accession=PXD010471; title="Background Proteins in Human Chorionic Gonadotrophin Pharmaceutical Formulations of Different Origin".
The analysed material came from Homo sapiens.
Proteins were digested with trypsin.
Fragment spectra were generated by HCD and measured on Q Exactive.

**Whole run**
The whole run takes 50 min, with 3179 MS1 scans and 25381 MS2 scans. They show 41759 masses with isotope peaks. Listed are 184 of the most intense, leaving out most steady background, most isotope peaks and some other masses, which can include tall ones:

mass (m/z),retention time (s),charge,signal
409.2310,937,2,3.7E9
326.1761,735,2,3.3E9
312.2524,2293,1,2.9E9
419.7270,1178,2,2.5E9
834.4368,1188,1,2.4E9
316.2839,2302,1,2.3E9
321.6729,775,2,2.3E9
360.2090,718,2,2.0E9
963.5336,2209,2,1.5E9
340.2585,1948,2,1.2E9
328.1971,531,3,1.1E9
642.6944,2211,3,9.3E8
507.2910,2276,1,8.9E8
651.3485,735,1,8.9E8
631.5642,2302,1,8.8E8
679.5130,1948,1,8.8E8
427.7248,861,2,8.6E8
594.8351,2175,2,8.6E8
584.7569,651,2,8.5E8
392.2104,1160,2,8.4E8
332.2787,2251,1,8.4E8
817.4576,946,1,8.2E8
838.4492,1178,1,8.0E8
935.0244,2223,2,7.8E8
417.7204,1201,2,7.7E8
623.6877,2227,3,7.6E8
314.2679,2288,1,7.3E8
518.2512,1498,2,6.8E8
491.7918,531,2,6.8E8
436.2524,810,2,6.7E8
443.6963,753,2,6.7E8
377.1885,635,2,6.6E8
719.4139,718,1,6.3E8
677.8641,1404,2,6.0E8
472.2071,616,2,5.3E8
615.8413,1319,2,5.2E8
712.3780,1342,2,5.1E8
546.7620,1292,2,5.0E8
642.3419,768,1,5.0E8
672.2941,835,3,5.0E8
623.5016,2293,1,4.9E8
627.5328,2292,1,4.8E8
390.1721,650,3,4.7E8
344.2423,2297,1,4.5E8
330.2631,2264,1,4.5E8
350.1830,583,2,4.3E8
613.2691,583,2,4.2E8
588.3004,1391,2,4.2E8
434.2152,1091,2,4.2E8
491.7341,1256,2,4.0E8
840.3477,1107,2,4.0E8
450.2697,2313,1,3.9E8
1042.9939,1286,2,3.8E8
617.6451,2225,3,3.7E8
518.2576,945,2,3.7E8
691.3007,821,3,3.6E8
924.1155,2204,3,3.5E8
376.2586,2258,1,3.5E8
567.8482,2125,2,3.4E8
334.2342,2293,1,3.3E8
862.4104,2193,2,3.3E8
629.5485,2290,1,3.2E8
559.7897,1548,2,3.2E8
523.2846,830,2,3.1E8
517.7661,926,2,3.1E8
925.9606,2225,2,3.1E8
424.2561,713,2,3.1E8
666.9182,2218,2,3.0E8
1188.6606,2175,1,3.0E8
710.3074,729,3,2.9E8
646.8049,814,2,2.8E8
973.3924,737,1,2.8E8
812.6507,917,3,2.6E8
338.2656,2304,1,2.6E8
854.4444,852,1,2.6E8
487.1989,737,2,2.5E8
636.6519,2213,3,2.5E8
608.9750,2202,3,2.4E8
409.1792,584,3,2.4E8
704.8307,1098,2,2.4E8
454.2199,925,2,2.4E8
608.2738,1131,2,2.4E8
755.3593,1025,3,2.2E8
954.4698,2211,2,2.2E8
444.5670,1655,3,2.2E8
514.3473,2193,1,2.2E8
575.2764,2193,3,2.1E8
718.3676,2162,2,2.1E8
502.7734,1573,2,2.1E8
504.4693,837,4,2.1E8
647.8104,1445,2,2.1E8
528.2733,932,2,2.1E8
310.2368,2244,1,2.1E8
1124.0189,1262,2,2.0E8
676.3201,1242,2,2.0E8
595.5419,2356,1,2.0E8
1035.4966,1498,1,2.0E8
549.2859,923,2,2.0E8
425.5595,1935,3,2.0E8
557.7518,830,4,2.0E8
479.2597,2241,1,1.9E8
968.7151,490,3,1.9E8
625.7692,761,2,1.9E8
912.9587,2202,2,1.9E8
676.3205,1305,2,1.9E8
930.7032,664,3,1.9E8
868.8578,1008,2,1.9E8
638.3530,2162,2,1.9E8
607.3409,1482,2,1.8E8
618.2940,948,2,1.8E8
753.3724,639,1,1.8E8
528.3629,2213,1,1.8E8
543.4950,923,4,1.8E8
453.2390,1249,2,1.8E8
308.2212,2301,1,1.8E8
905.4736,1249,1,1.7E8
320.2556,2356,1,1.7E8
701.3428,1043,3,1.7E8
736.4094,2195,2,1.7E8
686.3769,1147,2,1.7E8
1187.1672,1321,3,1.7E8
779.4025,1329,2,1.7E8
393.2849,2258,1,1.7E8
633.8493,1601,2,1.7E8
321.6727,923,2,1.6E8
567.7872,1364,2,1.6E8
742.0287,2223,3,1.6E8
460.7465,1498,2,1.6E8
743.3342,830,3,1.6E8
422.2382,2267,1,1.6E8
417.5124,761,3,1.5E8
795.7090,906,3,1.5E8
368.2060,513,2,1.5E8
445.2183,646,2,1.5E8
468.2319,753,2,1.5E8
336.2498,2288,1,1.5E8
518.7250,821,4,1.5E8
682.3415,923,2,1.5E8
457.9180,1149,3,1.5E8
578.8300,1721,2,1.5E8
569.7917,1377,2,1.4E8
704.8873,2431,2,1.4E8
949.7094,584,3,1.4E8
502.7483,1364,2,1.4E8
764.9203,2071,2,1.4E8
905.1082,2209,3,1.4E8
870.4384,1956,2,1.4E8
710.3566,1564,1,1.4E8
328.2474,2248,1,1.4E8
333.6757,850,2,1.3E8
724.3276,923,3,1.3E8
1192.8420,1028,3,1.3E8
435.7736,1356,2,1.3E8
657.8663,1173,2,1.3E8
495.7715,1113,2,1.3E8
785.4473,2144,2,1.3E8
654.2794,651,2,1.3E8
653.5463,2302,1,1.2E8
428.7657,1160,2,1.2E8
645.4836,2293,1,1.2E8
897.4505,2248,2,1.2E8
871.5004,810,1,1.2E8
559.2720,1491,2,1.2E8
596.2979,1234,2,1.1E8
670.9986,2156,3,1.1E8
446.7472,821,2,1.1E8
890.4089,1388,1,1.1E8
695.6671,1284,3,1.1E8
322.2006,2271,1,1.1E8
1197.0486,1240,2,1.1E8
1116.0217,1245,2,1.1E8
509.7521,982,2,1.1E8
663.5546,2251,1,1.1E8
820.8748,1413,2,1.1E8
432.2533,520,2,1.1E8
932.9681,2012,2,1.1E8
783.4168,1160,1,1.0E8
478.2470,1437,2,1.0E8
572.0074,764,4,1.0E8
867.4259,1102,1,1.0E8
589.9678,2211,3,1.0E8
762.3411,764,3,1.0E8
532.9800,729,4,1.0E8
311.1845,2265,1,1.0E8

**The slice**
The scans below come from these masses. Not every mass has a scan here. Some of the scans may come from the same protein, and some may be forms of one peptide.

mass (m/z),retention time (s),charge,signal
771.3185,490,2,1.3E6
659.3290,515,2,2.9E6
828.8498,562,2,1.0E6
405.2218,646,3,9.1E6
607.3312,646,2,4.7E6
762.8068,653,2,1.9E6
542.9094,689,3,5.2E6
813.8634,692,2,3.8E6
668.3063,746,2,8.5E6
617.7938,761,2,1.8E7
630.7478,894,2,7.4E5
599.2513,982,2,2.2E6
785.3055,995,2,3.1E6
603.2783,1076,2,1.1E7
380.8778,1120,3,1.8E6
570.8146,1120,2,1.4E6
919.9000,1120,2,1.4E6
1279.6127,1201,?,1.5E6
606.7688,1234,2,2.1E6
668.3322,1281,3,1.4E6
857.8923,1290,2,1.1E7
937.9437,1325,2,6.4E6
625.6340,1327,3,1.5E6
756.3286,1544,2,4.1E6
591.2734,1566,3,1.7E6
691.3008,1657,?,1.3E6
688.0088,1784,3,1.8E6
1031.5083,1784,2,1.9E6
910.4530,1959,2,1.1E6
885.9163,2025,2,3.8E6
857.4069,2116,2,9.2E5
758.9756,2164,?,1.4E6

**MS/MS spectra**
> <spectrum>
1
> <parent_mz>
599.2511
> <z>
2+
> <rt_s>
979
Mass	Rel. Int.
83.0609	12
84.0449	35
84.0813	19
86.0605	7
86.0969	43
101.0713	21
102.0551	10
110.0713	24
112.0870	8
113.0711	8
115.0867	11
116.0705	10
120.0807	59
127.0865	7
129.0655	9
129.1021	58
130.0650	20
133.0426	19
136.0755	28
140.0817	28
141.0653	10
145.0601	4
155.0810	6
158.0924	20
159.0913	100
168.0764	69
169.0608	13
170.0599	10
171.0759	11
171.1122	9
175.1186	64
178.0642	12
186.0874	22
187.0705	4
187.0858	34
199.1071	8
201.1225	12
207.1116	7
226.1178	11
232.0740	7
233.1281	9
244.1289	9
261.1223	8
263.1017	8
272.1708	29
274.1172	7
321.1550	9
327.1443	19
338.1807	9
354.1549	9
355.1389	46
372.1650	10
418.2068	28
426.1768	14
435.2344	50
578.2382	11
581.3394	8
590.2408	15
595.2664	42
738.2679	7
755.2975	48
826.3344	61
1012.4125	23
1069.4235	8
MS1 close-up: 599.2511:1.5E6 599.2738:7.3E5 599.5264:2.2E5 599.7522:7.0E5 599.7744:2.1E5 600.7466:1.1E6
Interpretation: QGWAC[+57.0215]C[+57.0215]PYR
Conf.: 99%
Runners-up: n/a
Protein: Progranulin (GRN, P28799)
Peak annotations: 175.1186 -> y1; 338.1807 -> y2; 435.2344 -> y3; 595.2664 -> y4; 755.2975 -> y5; 826.3344 -> y6; 1012.4125 -> y7; 1069.4235 -> y8; 186.0874 -> b2; 372.1650 -> b3; 321.1550 -> y2-NH3; 418.2068 -> y3-NH3; 578.2382 -> y4-NH3; 738.2679 -> y5-NH3; 168.0764 -> b2-H2O; 169.0608 -> b2-NH3; 354.1549 -> b3-H2O; 355.1389 -> b3-NH3; 426.1768 -> b4-NH3; 101.0713 -> a1; 158.0924 -> a2; 590.2408 -> p-H2O²⁺; 232.0740 -> AC[+57.0215] internal; 233.1281 -> PY-CO internal; 261.1223 -> PY internal; 84.0449 -> immonium Q-NH3; 112.0870 -> immonium R-NH3; 133.0426 -> immonium C(cam); 136.0755 -> immonium Y; 159.0913 -> immonium W

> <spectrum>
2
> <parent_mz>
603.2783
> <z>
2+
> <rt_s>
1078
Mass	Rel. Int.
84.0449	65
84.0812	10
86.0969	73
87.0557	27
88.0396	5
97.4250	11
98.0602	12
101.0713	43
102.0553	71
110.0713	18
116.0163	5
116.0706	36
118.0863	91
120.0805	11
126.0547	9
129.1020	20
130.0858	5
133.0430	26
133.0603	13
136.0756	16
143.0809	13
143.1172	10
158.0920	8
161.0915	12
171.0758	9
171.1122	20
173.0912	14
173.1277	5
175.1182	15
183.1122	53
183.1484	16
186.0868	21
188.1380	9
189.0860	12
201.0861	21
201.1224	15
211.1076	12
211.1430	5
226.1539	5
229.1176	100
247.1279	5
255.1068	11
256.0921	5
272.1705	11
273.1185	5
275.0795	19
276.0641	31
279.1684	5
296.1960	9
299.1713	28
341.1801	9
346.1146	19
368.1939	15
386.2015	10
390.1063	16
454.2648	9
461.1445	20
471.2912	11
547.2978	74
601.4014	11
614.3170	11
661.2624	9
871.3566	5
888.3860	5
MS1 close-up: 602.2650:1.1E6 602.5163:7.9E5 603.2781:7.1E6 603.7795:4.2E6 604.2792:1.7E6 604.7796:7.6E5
Interpretation: LGQSLDC[+57.0215]NAEV
Conf.: 99%
Runners-up: n/a
Protein: Kininogen-1 (KNG1, P01042)
Peak annotations: 118.0863 -> y1; 247.1279 -> y2; 171.1122 -> b2; 299.1713 -> b3; 386.2015 -> b4; 614.3170 -> b6; 888.3860 -> b8; 229.1176 -> y2-H2O; 368.1939 -> b4-H2O; 871.3566 -> b8-NH3; 143.1172 -> a2; 255.1068 -> GQS-H2O internal; 273.1185 -> GQS internal; 346.1146 -> C[+57.0215]NA internal; 390.1063 -> DC[+57.0215]N internal; 461.1445 -> DC[+57.0215]NA internal; 84.0449 -> immonium E-H2O; 86.0969 -> immonium L/I; 87.0557 -> immonium N; 88.0396 -> immonium D; 101.0713 -> immonium Q; 102.0553 -> immonium E; 133.0430 -> immonium C(cam)

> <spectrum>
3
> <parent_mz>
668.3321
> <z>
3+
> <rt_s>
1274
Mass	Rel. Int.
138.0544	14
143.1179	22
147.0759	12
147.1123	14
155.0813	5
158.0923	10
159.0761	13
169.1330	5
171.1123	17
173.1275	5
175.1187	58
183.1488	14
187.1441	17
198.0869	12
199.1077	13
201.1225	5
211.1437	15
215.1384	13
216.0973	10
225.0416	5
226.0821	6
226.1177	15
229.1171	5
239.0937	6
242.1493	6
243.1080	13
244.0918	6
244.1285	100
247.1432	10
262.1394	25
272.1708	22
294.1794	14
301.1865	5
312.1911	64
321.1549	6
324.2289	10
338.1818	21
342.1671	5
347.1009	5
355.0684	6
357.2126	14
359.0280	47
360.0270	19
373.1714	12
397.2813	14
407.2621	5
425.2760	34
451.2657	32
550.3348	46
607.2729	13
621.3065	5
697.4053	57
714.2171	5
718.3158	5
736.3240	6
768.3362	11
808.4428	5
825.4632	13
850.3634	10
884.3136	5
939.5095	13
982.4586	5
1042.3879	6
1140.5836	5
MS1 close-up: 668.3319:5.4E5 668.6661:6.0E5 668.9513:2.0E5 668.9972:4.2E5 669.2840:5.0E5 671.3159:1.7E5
Interpretation: KYNSQNQSNNQFVLYR
Conf.: 99%
Runners-up: n/a
Protein: Kininogen-1 (KNG1, P01042)
Peak annotations: 175.1187 -> y1; 338.1818 -> y2; 451.2657 -> y3; 550.3348 -> y4; 697.4053 -> y5; 825.4632 -> y6; 939.5095 -> y7; 1140.5836 -> y9; 621.3065 -> b5; 158.0923 -> y1-NH3; 321.1549 -> y2-NH3; 808.4428 -> y6-NH3; 718.3158 -> b6-NH3; 768.3362 -> b13-NH3²⁺

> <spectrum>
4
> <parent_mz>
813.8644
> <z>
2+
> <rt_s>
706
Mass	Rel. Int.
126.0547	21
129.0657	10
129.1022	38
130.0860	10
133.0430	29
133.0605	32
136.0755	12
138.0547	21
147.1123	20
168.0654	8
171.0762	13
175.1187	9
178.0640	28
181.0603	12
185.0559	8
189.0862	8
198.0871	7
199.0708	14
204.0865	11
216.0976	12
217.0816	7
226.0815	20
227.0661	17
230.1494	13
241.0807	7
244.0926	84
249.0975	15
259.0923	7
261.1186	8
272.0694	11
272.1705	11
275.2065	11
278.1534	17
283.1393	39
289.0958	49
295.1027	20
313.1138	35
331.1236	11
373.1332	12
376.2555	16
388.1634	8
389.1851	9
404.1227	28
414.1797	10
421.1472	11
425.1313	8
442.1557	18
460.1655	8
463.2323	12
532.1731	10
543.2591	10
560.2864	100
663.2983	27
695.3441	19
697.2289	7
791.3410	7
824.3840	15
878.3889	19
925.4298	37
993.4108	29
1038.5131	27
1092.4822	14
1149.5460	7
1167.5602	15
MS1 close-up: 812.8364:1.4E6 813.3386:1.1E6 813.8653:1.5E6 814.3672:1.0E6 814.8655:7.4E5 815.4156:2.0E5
Interpretation: ESNEELTESCETKK
Conf.: 99%
Runners-up: n/a
Protein: Kininogen-1 (KNG1, P01042)
Peak annotations: 147.1123 -> y1; 275.2065 -> y2; 376.2555 -> y3; 695.3441 -> y6; 824.3840 -> y7; 925.4298 -> y8; 1038.5131 -> y9; 1167.5602 -> y10; 217.0816 -> b2; 331.1236 -> b3; 460.1655 -> b4; 129.1022 -> y1-H2O; 130.0860 -> y1-NH3; 1149.5460 -> y10-H2O; 199.0708 -> b2-H2O; 313.1138 -> b3-H2O; 442.1557 -> b4-H2O; 189.0862 -> a2; 373.1332 -> NEE internal

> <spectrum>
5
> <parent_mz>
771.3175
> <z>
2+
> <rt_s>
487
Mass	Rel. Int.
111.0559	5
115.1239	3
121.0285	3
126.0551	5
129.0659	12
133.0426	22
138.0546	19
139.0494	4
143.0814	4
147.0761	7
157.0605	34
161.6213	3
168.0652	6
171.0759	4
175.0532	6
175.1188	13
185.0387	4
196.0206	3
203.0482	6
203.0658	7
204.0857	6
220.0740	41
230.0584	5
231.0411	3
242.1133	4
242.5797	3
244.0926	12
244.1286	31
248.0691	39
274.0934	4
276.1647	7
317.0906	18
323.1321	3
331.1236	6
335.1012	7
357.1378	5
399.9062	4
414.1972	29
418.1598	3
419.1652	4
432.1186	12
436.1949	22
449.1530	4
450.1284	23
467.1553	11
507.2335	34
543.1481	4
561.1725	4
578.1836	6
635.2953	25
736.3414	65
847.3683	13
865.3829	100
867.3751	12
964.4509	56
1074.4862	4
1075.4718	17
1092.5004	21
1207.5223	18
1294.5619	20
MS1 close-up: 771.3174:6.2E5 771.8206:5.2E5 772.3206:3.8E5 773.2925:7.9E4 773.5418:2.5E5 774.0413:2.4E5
Interpretation: C[+57.0215]SSDQVETQAC[+57.0215]TR
Conf.: 99%
Runners-up: n/a
Protein: Tumor necrosis factor receptor superfamily member 1B (TNFRSF1B, P20333)
Peak annotations: 175.1188 -> y1; 276.1647 -> y2; 436.1949 -> y3; 507.2335 -> y4; 635.2953 -> y5; 736.3414 -> y6; 865.3829 -> y7; 964.4509 -> y8; 1092.5004 -> y9; 1207.5223 -> y10; 1294.5619 -> y11; 248.0691 -> b2; 335.1012 -> b3; 450.1284 -> b4; 578.1836 -> b5; 419.1652 -> y3-NH3; 847.3683 -> y7-H2O; 1074.4862 -> y9-H2O; 1075.4718 -> y9-NH3; 230.0584 -> b2-H2O; 317.0906 -> b3-H2O; 432.1186 -> b4-H2O; 133.0426 -> a1; 220.0740 -> a2; 203.0658 -> SD internal; 244.0926 -> DQ internal; 331.1236 -> SDQ internal

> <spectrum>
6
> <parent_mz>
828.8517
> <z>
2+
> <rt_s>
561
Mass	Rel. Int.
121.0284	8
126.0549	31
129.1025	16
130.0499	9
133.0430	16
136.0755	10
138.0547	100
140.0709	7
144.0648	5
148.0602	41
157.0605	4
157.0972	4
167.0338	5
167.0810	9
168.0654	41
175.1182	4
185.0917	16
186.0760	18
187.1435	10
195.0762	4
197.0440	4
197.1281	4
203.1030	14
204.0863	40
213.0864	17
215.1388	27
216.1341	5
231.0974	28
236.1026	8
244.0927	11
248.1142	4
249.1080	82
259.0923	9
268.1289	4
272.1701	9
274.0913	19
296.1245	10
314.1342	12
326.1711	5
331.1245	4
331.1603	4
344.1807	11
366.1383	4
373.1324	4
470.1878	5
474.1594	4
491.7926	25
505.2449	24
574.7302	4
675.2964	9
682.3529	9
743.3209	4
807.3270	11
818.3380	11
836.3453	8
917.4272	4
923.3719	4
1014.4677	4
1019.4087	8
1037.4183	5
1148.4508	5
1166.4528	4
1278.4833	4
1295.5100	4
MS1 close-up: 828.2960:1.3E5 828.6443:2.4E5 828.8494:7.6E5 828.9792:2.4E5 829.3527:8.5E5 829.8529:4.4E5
Interpretation: ETTC[+57.0215]SKESNEELTE
Conf.: 99%
Runners-up: n/a
Protein: Kininogen-1 (KNG1, P01042)
Peak annotations: 148.0602 -> y1; 249.1080 -> y2; 231.0974 -> b2; 836.3453 -> b7; 923.3719 -> b8; 1037.4183 -> b9; 1166.4528 -> b10; 1295.5100 -> b11; 130.0499 -> y1-H2O; 344.1807 -> y3-H2O; 213.0864 -> b2-H2O; 314.1342 -> b3-H2O; 474.1594 -> b4-H2O; 818.3380 -> b7-H2O; 1019.4087 -> b9-H2O; 1148.4508 -> b10-H2O; 574.7302 -> b10-H2O²⁺; 1278.4833 -> b11-NH3; 203.1030 -> a2; 331.1245 -> ESN internal; 373.1324 -> NEE internal; 133.0430 -> immonium C(cam)

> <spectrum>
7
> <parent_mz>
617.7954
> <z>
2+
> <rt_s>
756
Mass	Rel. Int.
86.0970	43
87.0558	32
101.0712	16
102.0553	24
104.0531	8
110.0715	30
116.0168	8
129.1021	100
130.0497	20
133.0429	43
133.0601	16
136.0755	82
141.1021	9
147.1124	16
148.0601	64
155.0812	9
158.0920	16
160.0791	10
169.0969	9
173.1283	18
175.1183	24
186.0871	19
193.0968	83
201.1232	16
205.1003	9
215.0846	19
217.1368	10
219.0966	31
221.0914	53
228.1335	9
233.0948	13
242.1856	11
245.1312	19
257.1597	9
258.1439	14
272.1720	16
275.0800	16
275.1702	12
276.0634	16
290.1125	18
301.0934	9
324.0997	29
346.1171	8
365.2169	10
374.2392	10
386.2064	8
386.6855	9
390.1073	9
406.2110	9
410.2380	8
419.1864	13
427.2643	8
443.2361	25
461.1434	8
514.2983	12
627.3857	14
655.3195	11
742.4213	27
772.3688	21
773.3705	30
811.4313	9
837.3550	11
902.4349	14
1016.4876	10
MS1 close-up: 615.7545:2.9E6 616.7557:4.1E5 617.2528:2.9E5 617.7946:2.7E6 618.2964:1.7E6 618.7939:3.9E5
Interpretation: KLGQSLDC[+57.0215]NAE
Conf.: 99%
Runners-up: n/a
Protein: Kininogen-1 (KNG1, P01042)
Peak annotations: 148.0601 -> y1; 219.0966 -> y2; 242.1856 -> b2; 427.2643 -> b4; 514.2983 -> b5; 627.3857 -> b6; 742.4213 -> b7; 902.4349 -> b8; 1016.4876 -> b9; 130.0497 -> y1-H2O; 410.2380 -> b4-NH3; 86.0970 -> immonium L/I; 87.0558 -> immonium N; 101.0712 -> immonium Q; 102.0553 -> immonium E; 133.0429 -> immonium C(cam)

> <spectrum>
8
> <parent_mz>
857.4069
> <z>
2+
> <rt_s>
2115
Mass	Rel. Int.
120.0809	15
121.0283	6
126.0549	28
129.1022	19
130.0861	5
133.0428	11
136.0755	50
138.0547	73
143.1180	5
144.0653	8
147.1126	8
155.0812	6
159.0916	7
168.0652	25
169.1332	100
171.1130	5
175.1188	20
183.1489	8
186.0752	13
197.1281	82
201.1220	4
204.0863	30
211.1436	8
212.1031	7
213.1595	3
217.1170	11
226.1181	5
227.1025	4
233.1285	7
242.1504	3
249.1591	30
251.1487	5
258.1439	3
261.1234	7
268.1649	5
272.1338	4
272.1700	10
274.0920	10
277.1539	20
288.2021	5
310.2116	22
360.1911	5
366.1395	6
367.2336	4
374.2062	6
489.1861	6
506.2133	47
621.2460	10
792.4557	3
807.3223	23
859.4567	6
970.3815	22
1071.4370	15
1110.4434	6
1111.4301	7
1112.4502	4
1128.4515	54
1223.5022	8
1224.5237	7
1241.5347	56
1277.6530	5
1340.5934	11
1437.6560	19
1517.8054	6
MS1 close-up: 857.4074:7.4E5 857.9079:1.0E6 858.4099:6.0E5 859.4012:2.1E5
Interpretation: IYPVLGTYWDNCNR
Conf.: 99%
Runners-up: n/a
Protein: Tubulointerstitial nephritis antigen-like (TINAGL1, Q9GZM7)
Peak annotations: 175.1188 -> y1; 506.2133 -> y4; 621.2460 -> y5; 807.3223 -> y6; 970.3815 -> y7; 1071.4370 -> y8; 1128.4515 -> y9; 1241.5347 -> y10; 1340.5934 -> y11; 1437.6560 -> y12; 277.1539 -> b2; 374.2062 -> b3; 272.1338 -> y2-NH3; 489.1861 -> y4-NH3; 1110.4434 -> y9-H2O; 1111.4301 -> y9-NH3; 249.1591 -> a2; 143.1180 -> LG-CO internal; 169.1332 -> PV-CO internal; 171.1130 -> LG internal; 197.1281 -> PV internal; 213.1595 -> VL internal; 233.1285 -> YP-CO internal; 261.1234 -> YP internal; 310.2116 -> PVL internal; 360.1911 -> YPV internal; 367.2336 -> PVLG internal; 136.0755 -> immonium Y; 159.0916 -> immonium W

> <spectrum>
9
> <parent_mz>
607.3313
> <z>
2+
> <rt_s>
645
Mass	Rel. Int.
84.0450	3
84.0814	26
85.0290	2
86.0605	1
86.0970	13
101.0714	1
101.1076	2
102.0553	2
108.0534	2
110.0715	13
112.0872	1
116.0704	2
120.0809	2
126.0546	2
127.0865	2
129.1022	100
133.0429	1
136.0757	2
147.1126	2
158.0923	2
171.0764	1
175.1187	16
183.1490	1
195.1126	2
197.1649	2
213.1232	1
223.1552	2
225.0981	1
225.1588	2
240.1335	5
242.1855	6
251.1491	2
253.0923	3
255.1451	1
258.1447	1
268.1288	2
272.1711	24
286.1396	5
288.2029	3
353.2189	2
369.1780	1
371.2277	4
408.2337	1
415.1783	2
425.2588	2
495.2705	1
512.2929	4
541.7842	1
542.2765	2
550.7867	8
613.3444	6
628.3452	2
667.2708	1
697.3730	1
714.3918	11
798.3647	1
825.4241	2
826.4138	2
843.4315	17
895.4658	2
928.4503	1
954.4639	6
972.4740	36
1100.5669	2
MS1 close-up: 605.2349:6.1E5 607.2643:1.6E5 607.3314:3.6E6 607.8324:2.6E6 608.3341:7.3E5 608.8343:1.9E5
Interpretation: IKEETTSHLR
Conf.: 99%
Runners-up: n/a
Protein: a variant or close relative of Kininogen-1 (KNG1, P01042)
Peak annotations: 175.1187 -> y1; 288.2029 -> y2; 425.2588 -> y3; 512.2929 -> y4; 613.3444 -> y5; 714.3918 -> y6; 843.4315 -> y7; 972.4740 -> y8; 1100.5669 -> y9; 550.7867 -> y9²⁺; 242.1855 -> b2; 371.2277 -> b3; 158.0923 -> y1-NH3; 408.2337 -> y3-NH3; 495.2705 -> y4-NH3; 825.4241 -> y7-H2O; 954.4639 -> y8-H2O; 541.7842 -> y9-H2O²⁺; 542.2765 -> y9-NH3²⁺; 225.1588 -> b2-NH3; 353.2189 -> b3-H2O; 223.1552 -> HL-CO internal; 225.0981 -> SH internal; 240.1335 -> KE-H2O internal; 251.1491 -> HL internal; 258.1447 -> KE internal; 84.0450 -> immonium E-H2O; 84.0814 -> immonium K-NH3; 86.0970 -> immonium L/I; 101.1076 -> immonium K; 102.0553 -> immonium E; 110.0715 -> immonium H; 112.0872 -> immonium R-NH3

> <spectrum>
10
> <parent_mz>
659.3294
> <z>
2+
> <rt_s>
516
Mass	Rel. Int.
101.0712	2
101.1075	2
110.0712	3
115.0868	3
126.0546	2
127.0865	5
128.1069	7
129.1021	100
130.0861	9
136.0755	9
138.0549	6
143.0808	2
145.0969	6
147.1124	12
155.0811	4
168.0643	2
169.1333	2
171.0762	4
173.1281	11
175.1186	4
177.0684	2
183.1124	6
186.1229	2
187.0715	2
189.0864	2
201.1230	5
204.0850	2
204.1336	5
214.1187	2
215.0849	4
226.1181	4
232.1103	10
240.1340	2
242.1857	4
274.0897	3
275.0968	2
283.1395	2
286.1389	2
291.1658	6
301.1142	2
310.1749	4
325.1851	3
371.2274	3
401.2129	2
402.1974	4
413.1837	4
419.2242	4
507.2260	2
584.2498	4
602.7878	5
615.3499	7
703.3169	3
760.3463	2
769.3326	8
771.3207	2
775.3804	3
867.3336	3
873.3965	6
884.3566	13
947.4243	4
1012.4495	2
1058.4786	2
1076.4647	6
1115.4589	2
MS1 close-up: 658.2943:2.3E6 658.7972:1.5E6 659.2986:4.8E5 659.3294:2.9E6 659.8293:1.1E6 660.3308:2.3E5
Interpretation: IKEGDC[+57.0215]PVQSGK
Conf.: 99%
Runners-up: n/a
Protein: Kininogen-1 (KNG1, P01042)
Peak annotations: 147.1124 -> y1; 204.1336 -> y2; 291.1658 -> y3; 419.2242 -> y4; 615.3499 -> y6; 775.3804 -> y7; 947.4243 -> y9; 1076.4647 -> y10; 602.7878 -> y11²⁺; 242.1857 -> b2; 371.2274 -> b3; 129.1021 -> y1-H2O; 130.0861 -> y1-NH3; 186.1229 -> y2-H2O; 401.2129 -> y4-H2O; 402.1974 -> y4-NH3; 325.1851 -> PVQ internal; 101.0712 -> immonium Q; 101.1075 -> immonium K

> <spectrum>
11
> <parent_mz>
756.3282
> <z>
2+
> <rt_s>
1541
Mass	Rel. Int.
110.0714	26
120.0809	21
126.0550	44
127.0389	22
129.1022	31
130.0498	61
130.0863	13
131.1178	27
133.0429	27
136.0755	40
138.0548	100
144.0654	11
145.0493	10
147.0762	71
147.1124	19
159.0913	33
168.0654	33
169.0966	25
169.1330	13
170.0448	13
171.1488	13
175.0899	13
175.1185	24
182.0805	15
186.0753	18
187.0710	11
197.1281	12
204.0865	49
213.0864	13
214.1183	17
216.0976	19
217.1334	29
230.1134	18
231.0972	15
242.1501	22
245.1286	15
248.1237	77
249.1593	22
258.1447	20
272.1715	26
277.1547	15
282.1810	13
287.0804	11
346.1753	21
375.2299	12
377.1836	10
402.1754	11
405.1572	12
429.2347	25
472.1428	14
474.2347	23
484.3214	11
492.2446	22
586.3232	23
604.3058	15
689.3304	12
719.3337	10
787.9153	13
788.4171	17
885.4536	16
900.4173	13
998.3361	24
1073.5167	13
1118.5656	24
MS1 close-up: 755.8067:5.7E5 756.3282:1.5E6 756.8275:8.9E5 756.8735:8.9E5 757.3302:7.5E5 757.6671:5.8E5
Interpretation: LQSGAWGC[+57.0215]C[+57.0215]PFTQ
Conf.: 80%
Runners-up: n/a
Protein: Progranulin (GRN, P28799), if the peptide is right
Peak annotations: 147.0762 -> y1; 248.1237 -> y2; 492.2446 -> y4; 242.1501 -> b2; 130.0498 -> y1-NH3; 230.1134 -> y2-H2O; 231.0972 -> y2-NH3; 377.1836 -> y3-H2O; 474.2347 -> y4-H2O; 216.0976 -> SGA internal; 346.1753 -> PFT internal; 402.1754 -> SGAW internal; 405.1572 -> C[+57.0215]PF internal; 120.0809 -> immonium F; 133.0429 -> immonium C(cam); 159.0913 -> immonium W

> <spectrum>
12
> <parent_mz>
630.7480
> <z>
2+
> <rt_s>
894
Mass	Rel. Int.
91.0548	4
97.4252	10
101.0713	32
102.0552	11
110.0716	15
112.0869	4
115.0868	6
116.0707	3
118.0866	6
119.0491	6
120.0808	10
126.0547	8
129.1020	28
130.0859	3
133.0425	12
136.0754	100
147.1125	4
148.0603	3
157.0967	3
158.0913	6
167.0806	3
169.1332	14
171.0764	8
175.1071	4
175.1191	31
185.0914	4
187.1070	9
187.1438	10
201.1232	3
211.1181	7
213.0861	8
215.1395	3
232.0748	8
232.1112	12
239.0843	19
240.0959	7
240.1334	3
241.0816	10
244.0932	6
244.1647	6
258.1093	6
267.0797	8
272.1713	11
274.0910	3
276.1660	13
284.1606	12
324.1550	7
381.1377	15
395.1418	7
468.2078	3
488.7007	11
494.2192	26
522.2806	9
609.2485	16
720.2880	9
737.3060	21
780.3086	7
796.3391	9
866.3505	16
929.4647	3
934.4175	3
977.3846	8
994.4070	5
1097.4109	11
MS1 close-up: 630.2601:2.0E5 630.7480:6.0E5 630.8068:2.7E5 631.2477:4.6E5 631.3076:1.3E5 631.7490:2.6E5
Interpretation: YCQEQDLCCR
Conf.: 99%
Runners-up: n/a
Protein: Tubulointerstitial nephritis antigen-like (TINAGL1, Q9GZM7)
Peak annotations: 175.1191 -> y1; 381.1377 -> y3; 494.2192 -> y4; 609.2485 -> y5; 737.3060 -> y6; 866.3505 -> y7; 994.4070 -> y8; 1097.4109 -> y9; 267.0797 -> b2; 395.1418 -> b3; 158.0913 -> y1-NH3; 977.3846 -> y8-NH3; 488.7007 -> y8-H2O²⁺; 239.0843 -> a2; 232.0748 -> CQ internal; 240.0959 -> QE-H2O internal; 244.0932 -> QD internal; 258.1093 -> QE internal; 101.0713 -> immonium Q; 102.0552 -> immonium E; 112.0869 -> immonium R-NH3; 136.0754 -> immonium Y

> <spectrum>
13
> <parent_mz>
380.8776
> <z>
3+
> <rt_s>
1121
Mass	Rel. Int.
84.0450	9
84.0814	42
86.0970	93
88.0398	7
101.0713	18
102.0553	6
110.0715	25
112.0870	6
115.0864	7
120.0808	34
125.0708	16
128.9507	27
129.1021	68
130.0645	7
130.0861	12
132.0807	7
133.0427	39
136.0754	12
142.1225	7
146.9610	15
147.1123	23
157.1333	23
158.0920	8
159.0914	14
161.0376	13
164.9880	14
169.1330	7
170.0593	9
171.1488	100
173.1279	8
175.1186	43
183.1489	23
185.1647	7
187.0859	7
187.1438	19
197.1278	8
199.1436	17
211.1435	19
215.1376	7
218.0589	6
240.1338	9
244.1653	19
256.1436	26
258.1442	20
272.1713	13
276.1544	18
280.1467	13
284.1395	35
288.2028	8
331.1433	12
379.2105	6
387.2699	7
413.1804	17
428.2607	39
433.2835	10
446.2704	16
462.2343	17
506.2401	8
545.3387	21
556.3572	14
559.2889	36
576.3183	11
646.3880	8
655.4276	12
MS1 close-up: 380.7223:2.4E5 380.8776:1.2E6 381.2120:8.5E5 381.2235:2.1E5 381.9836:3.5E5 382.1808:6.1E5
Interpretation: C[+57.0215]DPLVKPVGR
Conf.: 85%
Runners-up: n/a
Protein: ADAMTS-like protein 2 (ADAMTSL2, Q86TH1)
Peak annotations: 175.1186 -> y1; 428.2607 -> y4; 556.3572 -> y5; 655.4276 -> y6; 433.2835 -> y8²⁺; 158.0920 -> y1-NH3; 133.0427 -> a1; 84.0814 -> immonium K-NH3; 86.0970 -> immonium L/I; 88.0398 -> immonium D; 112.0870 -> immonium R-NH3

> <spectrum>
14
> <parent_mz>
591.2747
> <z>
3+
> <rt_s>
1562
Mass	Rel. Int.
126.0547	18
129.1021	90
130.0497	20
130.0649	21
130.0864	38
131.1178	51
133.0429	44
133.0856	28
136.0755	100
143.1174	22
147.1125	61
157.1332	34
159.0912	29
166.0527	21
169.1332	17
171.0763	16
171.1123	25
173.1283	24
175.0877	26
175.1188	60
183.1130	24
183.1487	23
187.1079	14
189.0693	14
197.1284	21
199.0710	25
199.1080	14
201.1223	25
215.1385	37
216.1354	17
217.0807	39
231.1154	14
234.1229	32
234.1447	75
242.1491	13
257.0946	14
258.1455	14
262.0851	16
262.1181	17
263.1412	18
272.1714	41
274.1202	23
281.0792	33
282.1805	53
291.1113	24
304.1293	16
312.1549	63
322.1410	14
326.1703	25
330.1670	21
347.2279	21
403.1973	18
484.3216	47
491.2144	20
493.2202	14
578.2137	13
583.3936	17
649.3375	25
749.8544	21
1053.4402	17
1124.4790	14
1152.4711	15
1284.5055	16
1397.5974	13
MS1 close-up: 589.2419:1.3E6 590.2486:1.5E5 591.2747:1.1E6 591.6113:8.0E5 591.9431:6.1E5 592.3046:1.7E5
Interpretation: IC[+57.0215]TC[+57.0215]RPGWYC[+57.0215]ALSK
Conf.: 90%
Runners-up: n/a
Protein: Tumor necrosis factor receptor superfamily member 1B (TNFRSF1B, P20333)
Peak annotations: 147.1125 -> y1; 234.1447 -> y2; 347.2279 -> y3; 749.8544 -> y12²⁺; 274.1202 -> b2; 129.1021 -> y1-H2O; 130.0864 -> y1-NH3; 216.1354 -> y2-H2O; 201.1223 -> y4-NH3²⁺; 578.2137 -> C[+57.0215]TC[+57.0215]R internal; 133.0429 -> immonium C(cam); 136.0755 -> immonium Y; 159.0912 -> immonium W

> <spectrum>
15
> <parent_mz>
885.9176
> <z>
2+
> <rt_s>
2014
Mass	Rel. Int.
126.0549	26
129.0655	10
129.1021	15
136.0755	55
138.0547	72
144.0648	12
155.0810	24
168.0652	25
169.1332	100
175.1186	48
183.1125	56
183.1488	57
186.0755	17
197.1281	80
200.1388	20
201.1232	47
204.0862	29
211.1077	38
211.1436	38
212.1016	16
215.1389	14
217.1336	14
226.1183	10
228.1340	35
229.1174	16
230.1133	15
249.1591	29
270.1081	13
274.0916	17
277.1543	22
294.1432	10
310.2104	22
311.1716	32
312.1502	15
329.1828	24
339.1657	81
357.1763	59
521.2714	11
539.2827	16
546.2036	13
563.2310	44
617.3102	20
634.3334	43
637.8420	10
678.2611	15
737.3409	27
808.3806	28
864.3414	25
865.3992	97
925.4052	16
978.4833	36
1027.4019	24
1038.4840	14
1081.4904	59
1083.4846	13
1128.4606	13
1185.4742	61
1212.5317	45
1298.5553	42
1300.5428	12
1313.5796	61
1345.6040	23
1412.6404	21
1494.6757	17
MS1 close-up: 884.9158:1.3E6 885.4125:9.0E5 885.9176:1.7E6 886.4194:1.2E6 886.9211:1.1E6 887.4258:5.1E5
Against scan 8, the neutral mass is about 57.02 Da heavier. Recurring here: scan 8's b2 and y1. Moved by the same mass: scan 8's y4 to 563.2310, y5 to 678.2611, y6 to 864.3414, y7 to 1027.4019, y8 to 1128.4606.
Interpretation: IYPVLGTYWDNC[+57.0215]NR
Conf.: 99%
Runners-up: n/a
Protein: Tubulointerstitial nephritis antigen-like (TINAGL1, Q9GZM7)
Peak annotations: 175.1186 -> y1; 563.2310 -> y4; 678.2611 -> y5; 864.3414 -> y6; 1027.4019 -> y7; 1128.4606 -> y8; 1185.4742 -> y9; 1298.5553 -> y10; 1494.6757 -> y12; 277.1543 -> b2; 546.2036 -> y4-NH3; 249.1591 -> a2; 310.2104 -> PVL internal; 136.0755 -> immonium Y

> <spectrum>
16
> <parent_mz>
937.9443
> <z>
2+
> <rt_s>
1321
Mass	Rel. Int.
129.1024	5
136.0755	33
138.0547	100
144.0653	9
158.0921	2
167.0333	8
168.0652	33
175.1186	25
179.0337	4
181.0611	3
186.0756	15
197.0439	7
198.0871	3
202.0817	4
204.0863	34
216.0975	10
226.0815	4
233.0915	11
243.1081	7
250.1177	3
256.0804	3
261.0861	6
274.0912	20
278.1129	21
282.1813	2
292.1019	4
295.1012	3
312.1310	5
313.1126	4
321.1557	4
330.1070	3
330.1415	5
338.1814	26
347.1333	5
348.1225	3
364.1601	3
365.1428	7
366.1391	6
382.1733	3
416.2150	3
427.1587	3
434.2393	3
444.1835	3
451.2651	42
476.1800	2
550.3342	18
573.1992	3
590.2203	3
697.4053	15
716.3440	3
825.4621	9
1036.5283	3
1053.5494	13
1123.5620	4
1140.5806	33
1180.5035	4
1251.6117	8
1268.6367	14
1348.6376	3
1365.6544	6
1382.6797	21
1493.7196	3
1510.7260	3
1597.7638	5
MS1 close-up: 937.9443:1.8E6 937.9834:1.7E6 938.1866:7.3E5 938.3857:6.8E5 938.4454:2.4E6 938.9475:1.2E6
Compared with scan 3, this peptide measures about 128.10 Da lighter. Recurring here: that scan's y1, y2, y3, y4, y5, y6 and y9.
Interpretation: YNSQNQSNNQFVLYR
Conf.: 99%
Runners-up: n/a
Protein: Kininogen-1 (KNG1, P01042)
Peak annotations: 175.1186 -> y1; 338.1814 -> y2; 451.2651 -> y3; 550.3342 -> y4; 697.4053 -> y5; 825.4621 -> y6; 1053.5494 -> y8; 1140.5806 -> y9; 1268.6367 -> y10; 1382.6797 -> y11; 1510.7260 -> y12; 1597.7638 -> y13; 278.1129 -> b2; 365.1428 -> b3; 158.0921 -> y1-NH3; 321.1557 -> y2-NH3; 434.2393 -> y3-NH3; 1036.5283 -> y8-NH3; 1123.5620 -> y9-NH3; 1251.6117 -> y10-NH3; 1365.6544 -> y11-NH3; 1493.7196 -> y12-NH3; 261.0861 -> b2-NH3; 347.1333 -> b3-H2O; 348.1225 -> b3-NH3; 476.1800 -> b4-NH3; 590.2203 -> b5-NH3; 250.1177 -> a2; 198.0871 -> SQ-H2O internal; 202.0817 -> NS internal; 216.0975 -> SQ internal; 243.1081 -> QN internal; 312.1310 -> NSQ-H2O internal; 330.1415 -> NSQ internal; 444.1835 -> NSQN internal; 136.0755 -> immonium Y

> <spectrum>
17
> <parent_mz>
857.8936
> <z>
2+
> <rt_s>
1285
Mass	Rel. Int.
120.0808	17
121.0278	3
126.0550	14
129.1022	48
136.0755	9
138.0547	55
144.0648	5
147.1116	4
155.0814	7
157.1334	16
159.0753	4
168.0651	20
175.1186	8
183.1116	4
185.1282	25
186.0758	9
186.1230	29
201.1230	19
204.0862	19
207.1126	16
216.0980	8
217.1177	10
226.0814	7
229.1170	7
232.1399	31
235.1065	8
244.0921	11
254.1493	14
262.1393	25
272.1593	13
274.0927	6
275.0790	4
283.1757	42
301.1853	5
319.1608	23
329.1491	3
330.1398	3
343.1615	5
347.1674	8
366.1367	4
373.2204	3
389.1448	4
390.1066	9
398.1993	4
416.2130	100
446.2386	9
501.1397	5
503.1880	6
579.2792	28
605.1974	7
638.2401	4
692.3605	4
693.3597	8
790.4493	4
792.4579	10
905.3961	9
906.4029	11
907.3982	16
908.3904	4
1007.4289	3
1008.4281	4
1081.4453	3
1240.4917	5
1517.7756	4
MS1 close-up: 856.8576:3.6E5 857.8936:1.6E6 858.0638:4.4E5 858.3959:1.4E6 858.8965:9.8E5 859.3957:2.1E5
Interpretation: IASFSQNC[+57.0215]DIYPGKD
Conf.: 99%
Runners-up: n/a
Protein: Kininogen-1 (KNG1, P01042)
Peak annotations: 262.1393 -> y2; 319.1608 -> y3; 416.2130 -> y4; 579.2792 -> y5; 692.3605 -> y6; 185.1282 -> b2; 272.1593 -> b3; 908.3904 -> b8; 398.1993 -> y4-H2O; 254.1493 -> b3-H2O; 157.1334 -> a2; 283.1757 -> PGK internal; 330.1398 -> SQN internal; 390.1066 -> NC[+57.0215]D internal; 446.2386 -> YPGK internal; 503.1880 -> NC[+57.0215]DI internal; 120.0808 -> immonium F; 136.0755 -> immonium Y

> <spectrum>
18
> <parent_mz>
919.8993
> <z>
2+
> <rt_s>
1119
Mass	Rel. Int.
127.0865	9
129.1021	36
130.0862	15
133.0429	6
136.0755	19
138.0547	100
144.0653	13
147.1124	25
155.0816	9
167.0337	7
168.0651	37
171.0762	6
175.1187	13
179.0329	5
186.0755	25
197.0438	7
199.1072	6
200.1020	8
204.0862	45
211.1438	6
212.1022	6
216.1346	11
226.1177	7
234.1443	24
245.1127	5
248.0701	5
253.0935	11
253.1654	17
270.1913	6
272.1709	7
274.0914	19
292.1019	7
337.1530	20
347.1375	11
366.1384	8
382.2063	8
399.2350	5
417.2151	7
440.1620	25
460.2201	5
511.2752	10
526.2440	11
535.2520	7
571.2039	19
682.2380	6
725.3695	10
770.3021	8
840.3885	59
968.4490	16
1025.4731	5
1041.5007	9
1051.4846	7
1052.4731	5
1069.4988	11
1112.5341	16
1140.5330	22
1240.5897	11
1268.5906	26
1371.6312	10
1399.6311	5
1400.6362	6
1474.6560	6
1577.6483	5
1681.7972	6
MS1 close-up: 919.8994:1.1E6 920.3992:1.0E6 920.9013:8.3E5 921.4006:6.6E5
Interpretation: LREYYDQTAQMCCSK
Conf.: 99%
Runners-up: n/a
Protein: Tumor necrosis factor receptor superfamily member 1B (TNFRSF1B, P20333)
Peak annotations: 147.1124 -> y1; 234.1443 -> y2; 337.1530 -> y3; 440.1620 -> y4; 571.2039 -> y5; 770.3021 -> y7; 270.1913 -> b2; 399.2350 -> b3; 725.3695 -> b5; 840.3885 -> b6; 968.4490 -> b7; 1069.4988 -> b8; 535.2520 -> b8²⁺; 1140.5330 -> b9; 1268.5906 -> b10; 1399.6311 -> b11; 129.1021 -> y1-H2O; 130.0862 -> y1-NH3; 216.1346 -> y2-H2O; 682.2380 -> y6-NH3; 253.1654 -> b2-NH3; 382.2063 -> b3-NH3; 1051.4846 -> b8-H2O; 1052.4731 -> b8-NH3; 526.2440 -> b8-H2O²⁺; 1041.5007 -> a8; 1112.5341 -> a9; 1240.5897 -> a10; 1371.6312 -> a11; 200.1020 -> AQ internal; 136.0755 -> immonium Y; 1400.6362 -> b11+i

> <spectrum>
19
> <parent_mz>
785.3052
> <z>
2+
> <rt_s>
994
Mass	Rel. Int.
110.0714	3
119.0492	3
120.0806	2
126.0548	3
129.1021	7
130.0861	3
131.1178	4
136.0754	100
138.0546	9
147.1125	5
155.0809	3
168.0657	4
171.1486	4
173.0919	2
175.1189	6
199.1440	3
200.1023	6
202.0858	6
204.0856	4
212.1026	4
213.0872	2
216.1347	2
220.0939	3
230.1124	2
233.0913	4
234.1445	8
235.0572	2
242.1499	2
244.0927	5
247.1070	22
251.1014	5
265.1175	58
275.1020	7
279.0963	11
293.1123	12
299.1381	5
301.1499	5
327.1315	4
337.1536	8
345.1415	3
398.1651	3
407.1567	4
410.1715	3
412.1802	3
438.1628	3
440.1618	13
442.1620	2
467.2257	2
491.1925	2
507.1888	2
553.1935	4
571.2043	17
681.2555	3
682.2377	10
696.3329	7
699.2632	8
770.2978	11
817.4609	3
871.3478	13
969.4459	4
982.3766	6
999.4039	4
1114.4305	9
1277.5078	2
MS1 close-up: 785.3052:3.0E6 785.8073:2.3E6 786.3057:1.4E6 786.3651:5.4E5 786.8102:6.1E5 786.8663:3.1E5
Against scan 18, this peptide measures about 269.19 Da lighter. Recurring here: scan 18's y1, y2, y3, y4 and y7. Shifted by that mass: that scan's b6 to 571.2043 (b4 here), b7 to 699.2632 (b5 here), b9 to 871.3478 (b7 here), b10 to 999.4039 (b8 here).
Interpretation: EYYDQTAQMCCSK
Conf.: 99%
Runners-up: n/a
Protein: Tumor necrosis factor receptor superfamily member 1B (TNFRSF1B, P20333)
Peak annotations: 147.1125 -> y1; 234.1445 -> y2; 337.1536 -> y3; 440.1618 -> y4; 770.2978 -> y7; 1114.4305 -> y10; 293.1123 -> b2; 571.2043 -> b4; 699.2632 -> b5; 871.3478 -> b7; 999.4039 -> b8; 129.1021 -> y1-H2O; 130.0861 -> y1-NH3; 216.1347 -> y2-H2O; 275.1020 -> b2-H2O; 438.1628 -> b3-H2O; 553.1935 -> b4-H2O; 681.2555 -> b5-H2O; 682.2377 -> b5-NH3; 982.3766 -> b8-NH3; 265.1175 -> a2; 155.0809 -> TA-H2O internal; 173.0919 -> TA internal; 200.1023 -> AQ internal; 212.1026 -> QT-H2O internal; 230.1124 -> QT internal; 235.0572 -> MC internal; 244.0927 -> DQ internal; 251.1014 -> YD-CO internal; 279.0963 -> YD internal; 299.1381 -> YY-CO internal; 301.1499 -> QTA internal; 327.1315 -> YY internal; 345.1415 -> DQT internal; 407.1567 -> YDQ internal; 442.1620 -> YYD internal; 136.0754 -> immonium Y

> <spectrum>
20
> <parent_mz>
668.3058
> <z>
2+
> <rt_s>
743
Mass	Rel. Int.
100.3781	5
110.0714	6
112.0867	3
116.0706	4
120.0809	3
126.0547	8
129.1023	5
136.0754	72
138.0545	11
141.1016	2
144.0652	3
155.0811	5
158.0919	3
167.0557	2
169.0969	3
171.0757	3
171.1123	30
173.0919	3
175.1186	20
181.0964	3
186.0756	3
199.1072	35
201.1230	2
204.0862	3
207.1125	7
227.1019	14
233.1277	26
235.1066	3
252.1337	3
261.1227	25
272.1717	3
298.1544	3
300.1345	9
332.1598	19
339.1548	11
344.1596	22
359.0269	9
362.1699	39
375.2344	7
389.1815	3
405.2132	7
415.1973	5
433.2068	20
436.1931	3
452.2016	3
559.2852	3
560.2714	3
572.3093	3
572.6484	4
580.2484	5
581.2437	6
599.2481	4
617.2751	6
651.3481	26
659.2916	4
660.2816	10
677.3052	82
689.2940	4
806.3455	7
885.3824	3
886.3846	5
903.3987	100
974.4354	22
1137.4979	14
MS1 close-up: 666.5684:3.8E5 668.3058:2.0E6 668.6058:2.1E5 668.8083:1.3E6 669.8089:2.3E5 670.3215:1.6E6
Interpretation: TPYAPEPGSTC[+57.0215]R
Conf.: 99%
Runners-up: n/a
Protein: Tumor necrosis factor receptor superfamily member 1B (TNFRSF1B, P20333)
Peak annotations: 175.1186 -> y1; 436.1931 -> y3; 580.2484 -> y5; 677.3052 -> y6; 339.1548 -> y6²⁺; 806.3455 -> y7; 903.3987 -> y8; 452.2016 -> y8²⁺; 974.4354 -> y9; 1137.4979 -> y10; 199.1072 -> b2; 362.1699 -> b3; 433.2068 -> b4; 158.0919 -> y1-NH3; 660.2816 -> y6-NH3; 885.3824 -> y8-H2O; 181.0964 -> b2-H2O; 344.1596 -> b3-H2O; 415.1973 -> b4-H2O; 171.1123 -> a2; 405.2132 -> a4; 141.1016 -> AP-CO internal; 155.0811 -> PG internal; 169.0969 -> AP internal; 207.1125 -> YA-CO internal; 227.1019 -> PE internal; 233.1277 -> PY-CO internal; 235.1066 -> YA internal; 261.1227 -> PY internal; 332.1598 -> PYA internal; 112.0867 -> immonium R-NH3; 136.0754 -> immonium Y

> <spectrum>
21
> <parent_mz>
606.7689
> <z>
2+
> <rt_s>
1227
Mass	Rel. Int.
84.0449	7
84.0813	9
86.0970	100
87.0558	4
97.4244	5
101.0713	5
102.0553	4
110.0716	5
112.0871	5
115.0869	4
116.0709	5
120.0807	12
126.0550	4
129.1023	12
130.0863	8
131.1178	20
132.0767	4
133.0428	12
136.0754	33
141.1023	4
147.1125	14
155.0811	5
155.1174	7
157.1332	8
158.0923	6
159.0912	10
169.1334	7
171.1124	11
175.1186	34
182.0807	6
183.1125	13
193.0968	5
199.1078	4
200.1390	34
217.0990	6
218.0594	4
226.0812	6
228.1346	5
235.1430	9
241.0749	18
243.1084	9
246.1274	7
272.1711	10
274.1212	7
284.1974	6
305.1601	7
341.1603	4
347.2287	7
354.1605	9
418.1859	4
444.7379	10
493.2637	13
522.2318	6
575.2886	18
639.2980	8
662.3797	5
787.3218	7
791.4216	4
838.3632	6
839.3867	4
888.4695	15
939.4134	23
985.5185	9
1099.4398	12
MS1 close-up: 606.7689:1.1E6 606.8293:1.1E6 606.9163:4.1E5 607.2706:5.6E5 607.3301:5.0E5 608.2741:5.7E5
Interpretation: IC[+57.0215]TC[+57.0215]RPGWY
Conf.: 75%
Runners-up: n/a
Protein: Tumor necrosis factor receptor superfamily member 1B (TNFRSF1B, P20333), if the peptide is right
Peak annotations: 182.0807 -> y1; 522.2318 -> y4; 838.3632 -> y6; 939.4134 -> y7; 1099.4398 -> y8; 274.1212 -> b2; 246.1274 -> a2; 341.1603 -> PGW internal; 418.1859 -> TC[+57.0215]R internal; 86.0970 -> immonium L/I; 112.0871 -> immonium R-NH3; 133.0428 -> immonium C(cam); 136.0754 -> immonium Y; 159.0912 -> immonium W

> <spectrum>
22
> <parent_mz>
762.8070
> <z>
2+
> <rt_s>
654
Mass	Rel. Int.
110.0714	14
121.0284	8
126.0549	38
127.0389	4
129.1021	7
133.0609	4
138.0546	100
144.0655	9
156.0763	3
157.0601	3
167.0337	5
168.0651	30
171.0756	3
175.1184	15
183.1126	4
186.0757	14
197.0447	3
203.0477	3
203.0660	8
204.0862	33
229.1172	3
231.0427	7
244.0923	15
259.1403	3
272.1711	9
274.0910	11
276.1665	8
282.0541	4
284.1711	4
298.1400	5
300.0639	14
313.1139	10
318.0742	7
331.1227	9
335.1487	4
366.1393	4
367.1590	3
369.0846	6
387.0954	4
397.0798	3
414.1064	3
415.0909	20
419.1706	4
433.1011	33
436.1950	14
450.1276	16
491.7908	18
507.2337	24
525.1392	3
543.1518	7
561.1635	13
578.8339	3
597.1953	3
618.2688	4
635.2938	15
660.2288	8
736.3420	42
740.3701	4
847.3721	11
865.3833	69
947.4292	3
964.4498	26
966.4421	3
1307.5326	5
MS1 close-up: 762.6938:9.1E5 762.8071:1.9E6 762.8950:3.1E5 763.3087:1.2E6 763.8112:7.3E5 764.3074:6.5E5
Against scan 5, this peptide measures about 17.02 Da lighter. The peaks in common include that scan's y1, y2, y3, y4, y5, y6, y7 and y8. Moved by the same mass: that scan's b2 to 231.0427, b3 to 318.0742, b4 to 433.1011, b5 to 561.1635.
Interpretation: C[+39.9949]SSDQVETQAC[+57.0215]TR
Conf.: 75%
Runners-up: n/a
Protein: Tumor necrosis factor receptor superfamily member 1B (TNFRSF1B, P20333), if the peptide is right
Peak annotations: 175.1184 -> y1; 276.1665 -> y2; 436.1950 -> y3; 507.2337 -> y4; 635.2938 -> y5; 736.3420 -> y6; 865.3833 -> y7; 964.4498 -> y8; 231.0427 -> b2; 318.0742 -> b3; 433.1011 -> b4; 561.1635 -> b5; 660.2288 -> b6; 259.1403 -> y2-NH3; 419.1706 -> y3-NH3; 618.2688 -> y5-NH3; 847.3721 -> y7-H2O; 947.4292 -> y8-NH3; 300.0639 -> b3-H2O; 415.0909 -> b4-H2O; 543.1518 -> b5-H2O; 203.0477 -> a2; 203.0660 -> SD internal; 229.1172 -> VE internal; 244.0923 -> DQ internal; 313.1139 -> SDQ-H2O internal; 331.1227 -> SDQ internal

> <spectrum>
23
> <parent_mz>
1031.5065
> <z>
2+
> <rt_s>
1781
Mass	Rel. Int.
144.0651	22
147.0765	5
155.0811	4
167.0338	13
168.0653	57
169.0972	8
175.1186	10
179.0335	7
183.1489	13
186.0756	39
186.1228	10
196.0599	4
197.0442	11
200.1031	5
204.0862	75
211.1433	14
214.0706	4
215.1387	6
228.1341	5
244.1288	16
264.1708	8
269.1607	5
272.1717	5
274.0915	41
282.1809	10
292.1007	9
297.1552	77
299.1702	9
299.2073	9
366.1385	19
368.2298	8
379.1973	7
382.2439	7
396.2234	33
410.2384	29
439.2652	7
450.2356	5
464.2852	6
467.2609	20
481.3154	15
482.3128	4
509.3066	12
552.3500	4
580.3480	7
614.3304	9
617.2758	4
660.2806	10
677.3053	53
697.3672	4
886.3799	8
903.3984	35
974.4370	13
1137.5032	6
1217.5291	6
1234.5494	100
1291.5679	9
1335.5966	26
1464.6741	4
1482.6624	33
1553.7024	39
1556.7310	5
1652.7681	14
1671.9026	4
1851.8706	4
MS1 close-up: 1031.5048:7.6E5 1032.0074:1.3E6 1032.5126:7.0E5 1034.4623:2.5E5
Compared with scan 20, this peptide measures about 726.40 Da heavier. The peaks in common include that scan's y1, y6, y8, y9 and y10.
Interpretation: LPAQVAFTPYAPEPGSTC[+57.0215]R
Conf.: 99%
Runners-up: n/a
Protein: Tumor necrosis factor receptor superfamily member 1B (TNFRSF1B, P20333)
Peak annotations: 175.1186 -> y1; 677.3053 -> y6; 903.3984 -> y8; 974.4370 -> y9; 1137.5032 -> y10; 1234.5494 -> y11; 1335.5966 -> y12; 1482.6624 -> y13; 1553.7024 -> y14; 1652.7681 -> y15; 1851.8706 -> y17; 211.1433 -> b2; 282.1809 -> b3; 410.2384 -> b4; 509.3066 -> b5; 580.3480 -> b6; 660.2806 -> y6-NH3; 886.3799 -> y8-NH3; 1217.5291 -> y11-NH3; 264.1708 -> b3-H2O; 183.1489 -> a2; 382.2439 -> a4; 481.3154 -> a5; 552.3500 -> a6; 155.0811 -> PG internal; 169.0972 -> PA internal; 200.1031 -> AQ internal; 228.1341 -> QV internal; 297.1552 -> PAQ internal; 299.1702 -> AQV internal; 396.2234 -> PAQV internal; 467.2609 -> PAQVA internal; 614.3304 -> PAQVAF internal

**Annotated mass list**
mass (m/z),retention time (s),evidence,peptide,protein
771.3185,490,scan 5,C[+57.0215]SSDQVETQAC[+57.0215]TR,TNFRSF1B
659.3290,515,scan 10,IKEGDC[+57.0215]PVQSGK,KNG1
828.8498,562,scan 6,ETTC[+57.0215]SKESNEELTE,KNG1
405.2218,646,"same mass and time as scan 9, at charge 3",IKEETTSHLR,a variant or close relative of KNG1
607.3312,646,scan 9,IKEETTSHLR,a variant or close relative of KNG1
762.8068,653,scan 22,C[+39.9949]SSDQVETQAC[+57.0215]TR (uncertain),"TNFRSF1B, if the peptide is right"
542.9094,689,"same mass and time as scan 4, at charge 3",ESNEELTESCETKK,KNG1
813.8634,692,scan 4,ESNEELTESCETKK,KNG1
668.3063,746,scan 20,TPYAPEPGSTC[+57.0215]R,TNFRSF1B
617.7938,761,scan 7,KLGQSLDC[+57.0215]NAE,KNG1
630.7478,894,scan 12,YCQEQDLCCR,TINAGL1
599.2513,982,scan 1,QGWAC[+57.0215]C[+57.0215]PYR,GRN
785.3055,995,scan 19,EYYDQTAQMCCSK,TNFRSF1B
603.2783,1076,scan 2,LGQSLDC[+57.0215]NAEV,KNG1
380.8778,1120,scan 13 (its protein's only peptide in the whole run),C[+57.0215]DPLVKPVGR,ADAMTSL2 (rests on one peptide)
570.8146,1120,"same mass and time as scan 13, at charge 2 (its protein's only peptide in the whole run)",C[+57.0215]DPLVKPVGR,ADAMTSL2 (rests on one peptide)
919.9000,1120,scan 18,LREYYDQTAQMCCSK,TNFRSF1B
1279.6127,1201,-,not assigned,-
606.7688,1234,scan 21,IC[+57.0215]TC[+57.0215]RPGWY (uncertain),"TNFRSF1B, if the peptide is right"
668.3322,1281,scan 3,KYNSQNQSNNQFVLYR,KNG1
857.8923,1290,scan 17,IASFSQNC[+57.0215]DIYPGKD,KNG1
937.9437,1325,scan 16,YNSQNQSNNQFVLYR,KNG1
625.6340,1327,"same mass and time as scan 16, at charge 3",YNSQNQSNNQFVLYR,KNG1
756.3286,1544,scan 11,LQSGAWGC[+57.0215]C[+57.0215]PFTQ (uncertain),"GRN, if the peptide is right"
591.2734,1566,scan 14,IC[+57.0215]TC[+57.0215]RPGWYC[+57.0215]ALSK,TNFRSF1B
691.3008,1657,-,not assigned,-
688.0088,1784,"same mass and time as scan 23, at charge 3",LPAQVAFTPYAPEPGSTC[+57.0215]R,TNFRSF1B
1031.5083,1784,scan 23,LPAQVAFTPYAPEPGSTC[+57.0215]R,TNFRSF1B
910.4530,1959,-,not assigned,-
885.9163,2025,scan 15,IYPVLGTYWDNC[+57.0215]NR,TINAGL1
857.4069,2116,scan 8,IYPVLGTYWDNCNR,TINAGL1
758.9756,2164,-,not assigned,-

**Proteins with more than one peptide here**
- Scans 2, 3, 4, 6, 7, 9, 10, 16 and 17: 9 peptides of Kininogen-1 (KNG1, P01042) or of its close relatives.
- Scans 5, 14, 18, 19, 20 and 23: 6 peptides of Tumor necrosis factor receptor superfamily member 1B (TNFRSF1B, P20333). These scans cover residues 23-56, 100-112 and 117-130 of its 461 residues. Scans 21 and 22 may belong here too.
- Scans 8, 12 and 15: 2 peptides of Tubulointerstitial nephritis antigen-like (TINAGL1, Q9GZM7). These scans cover residues 47-56 and 111-124 of its 467 residues.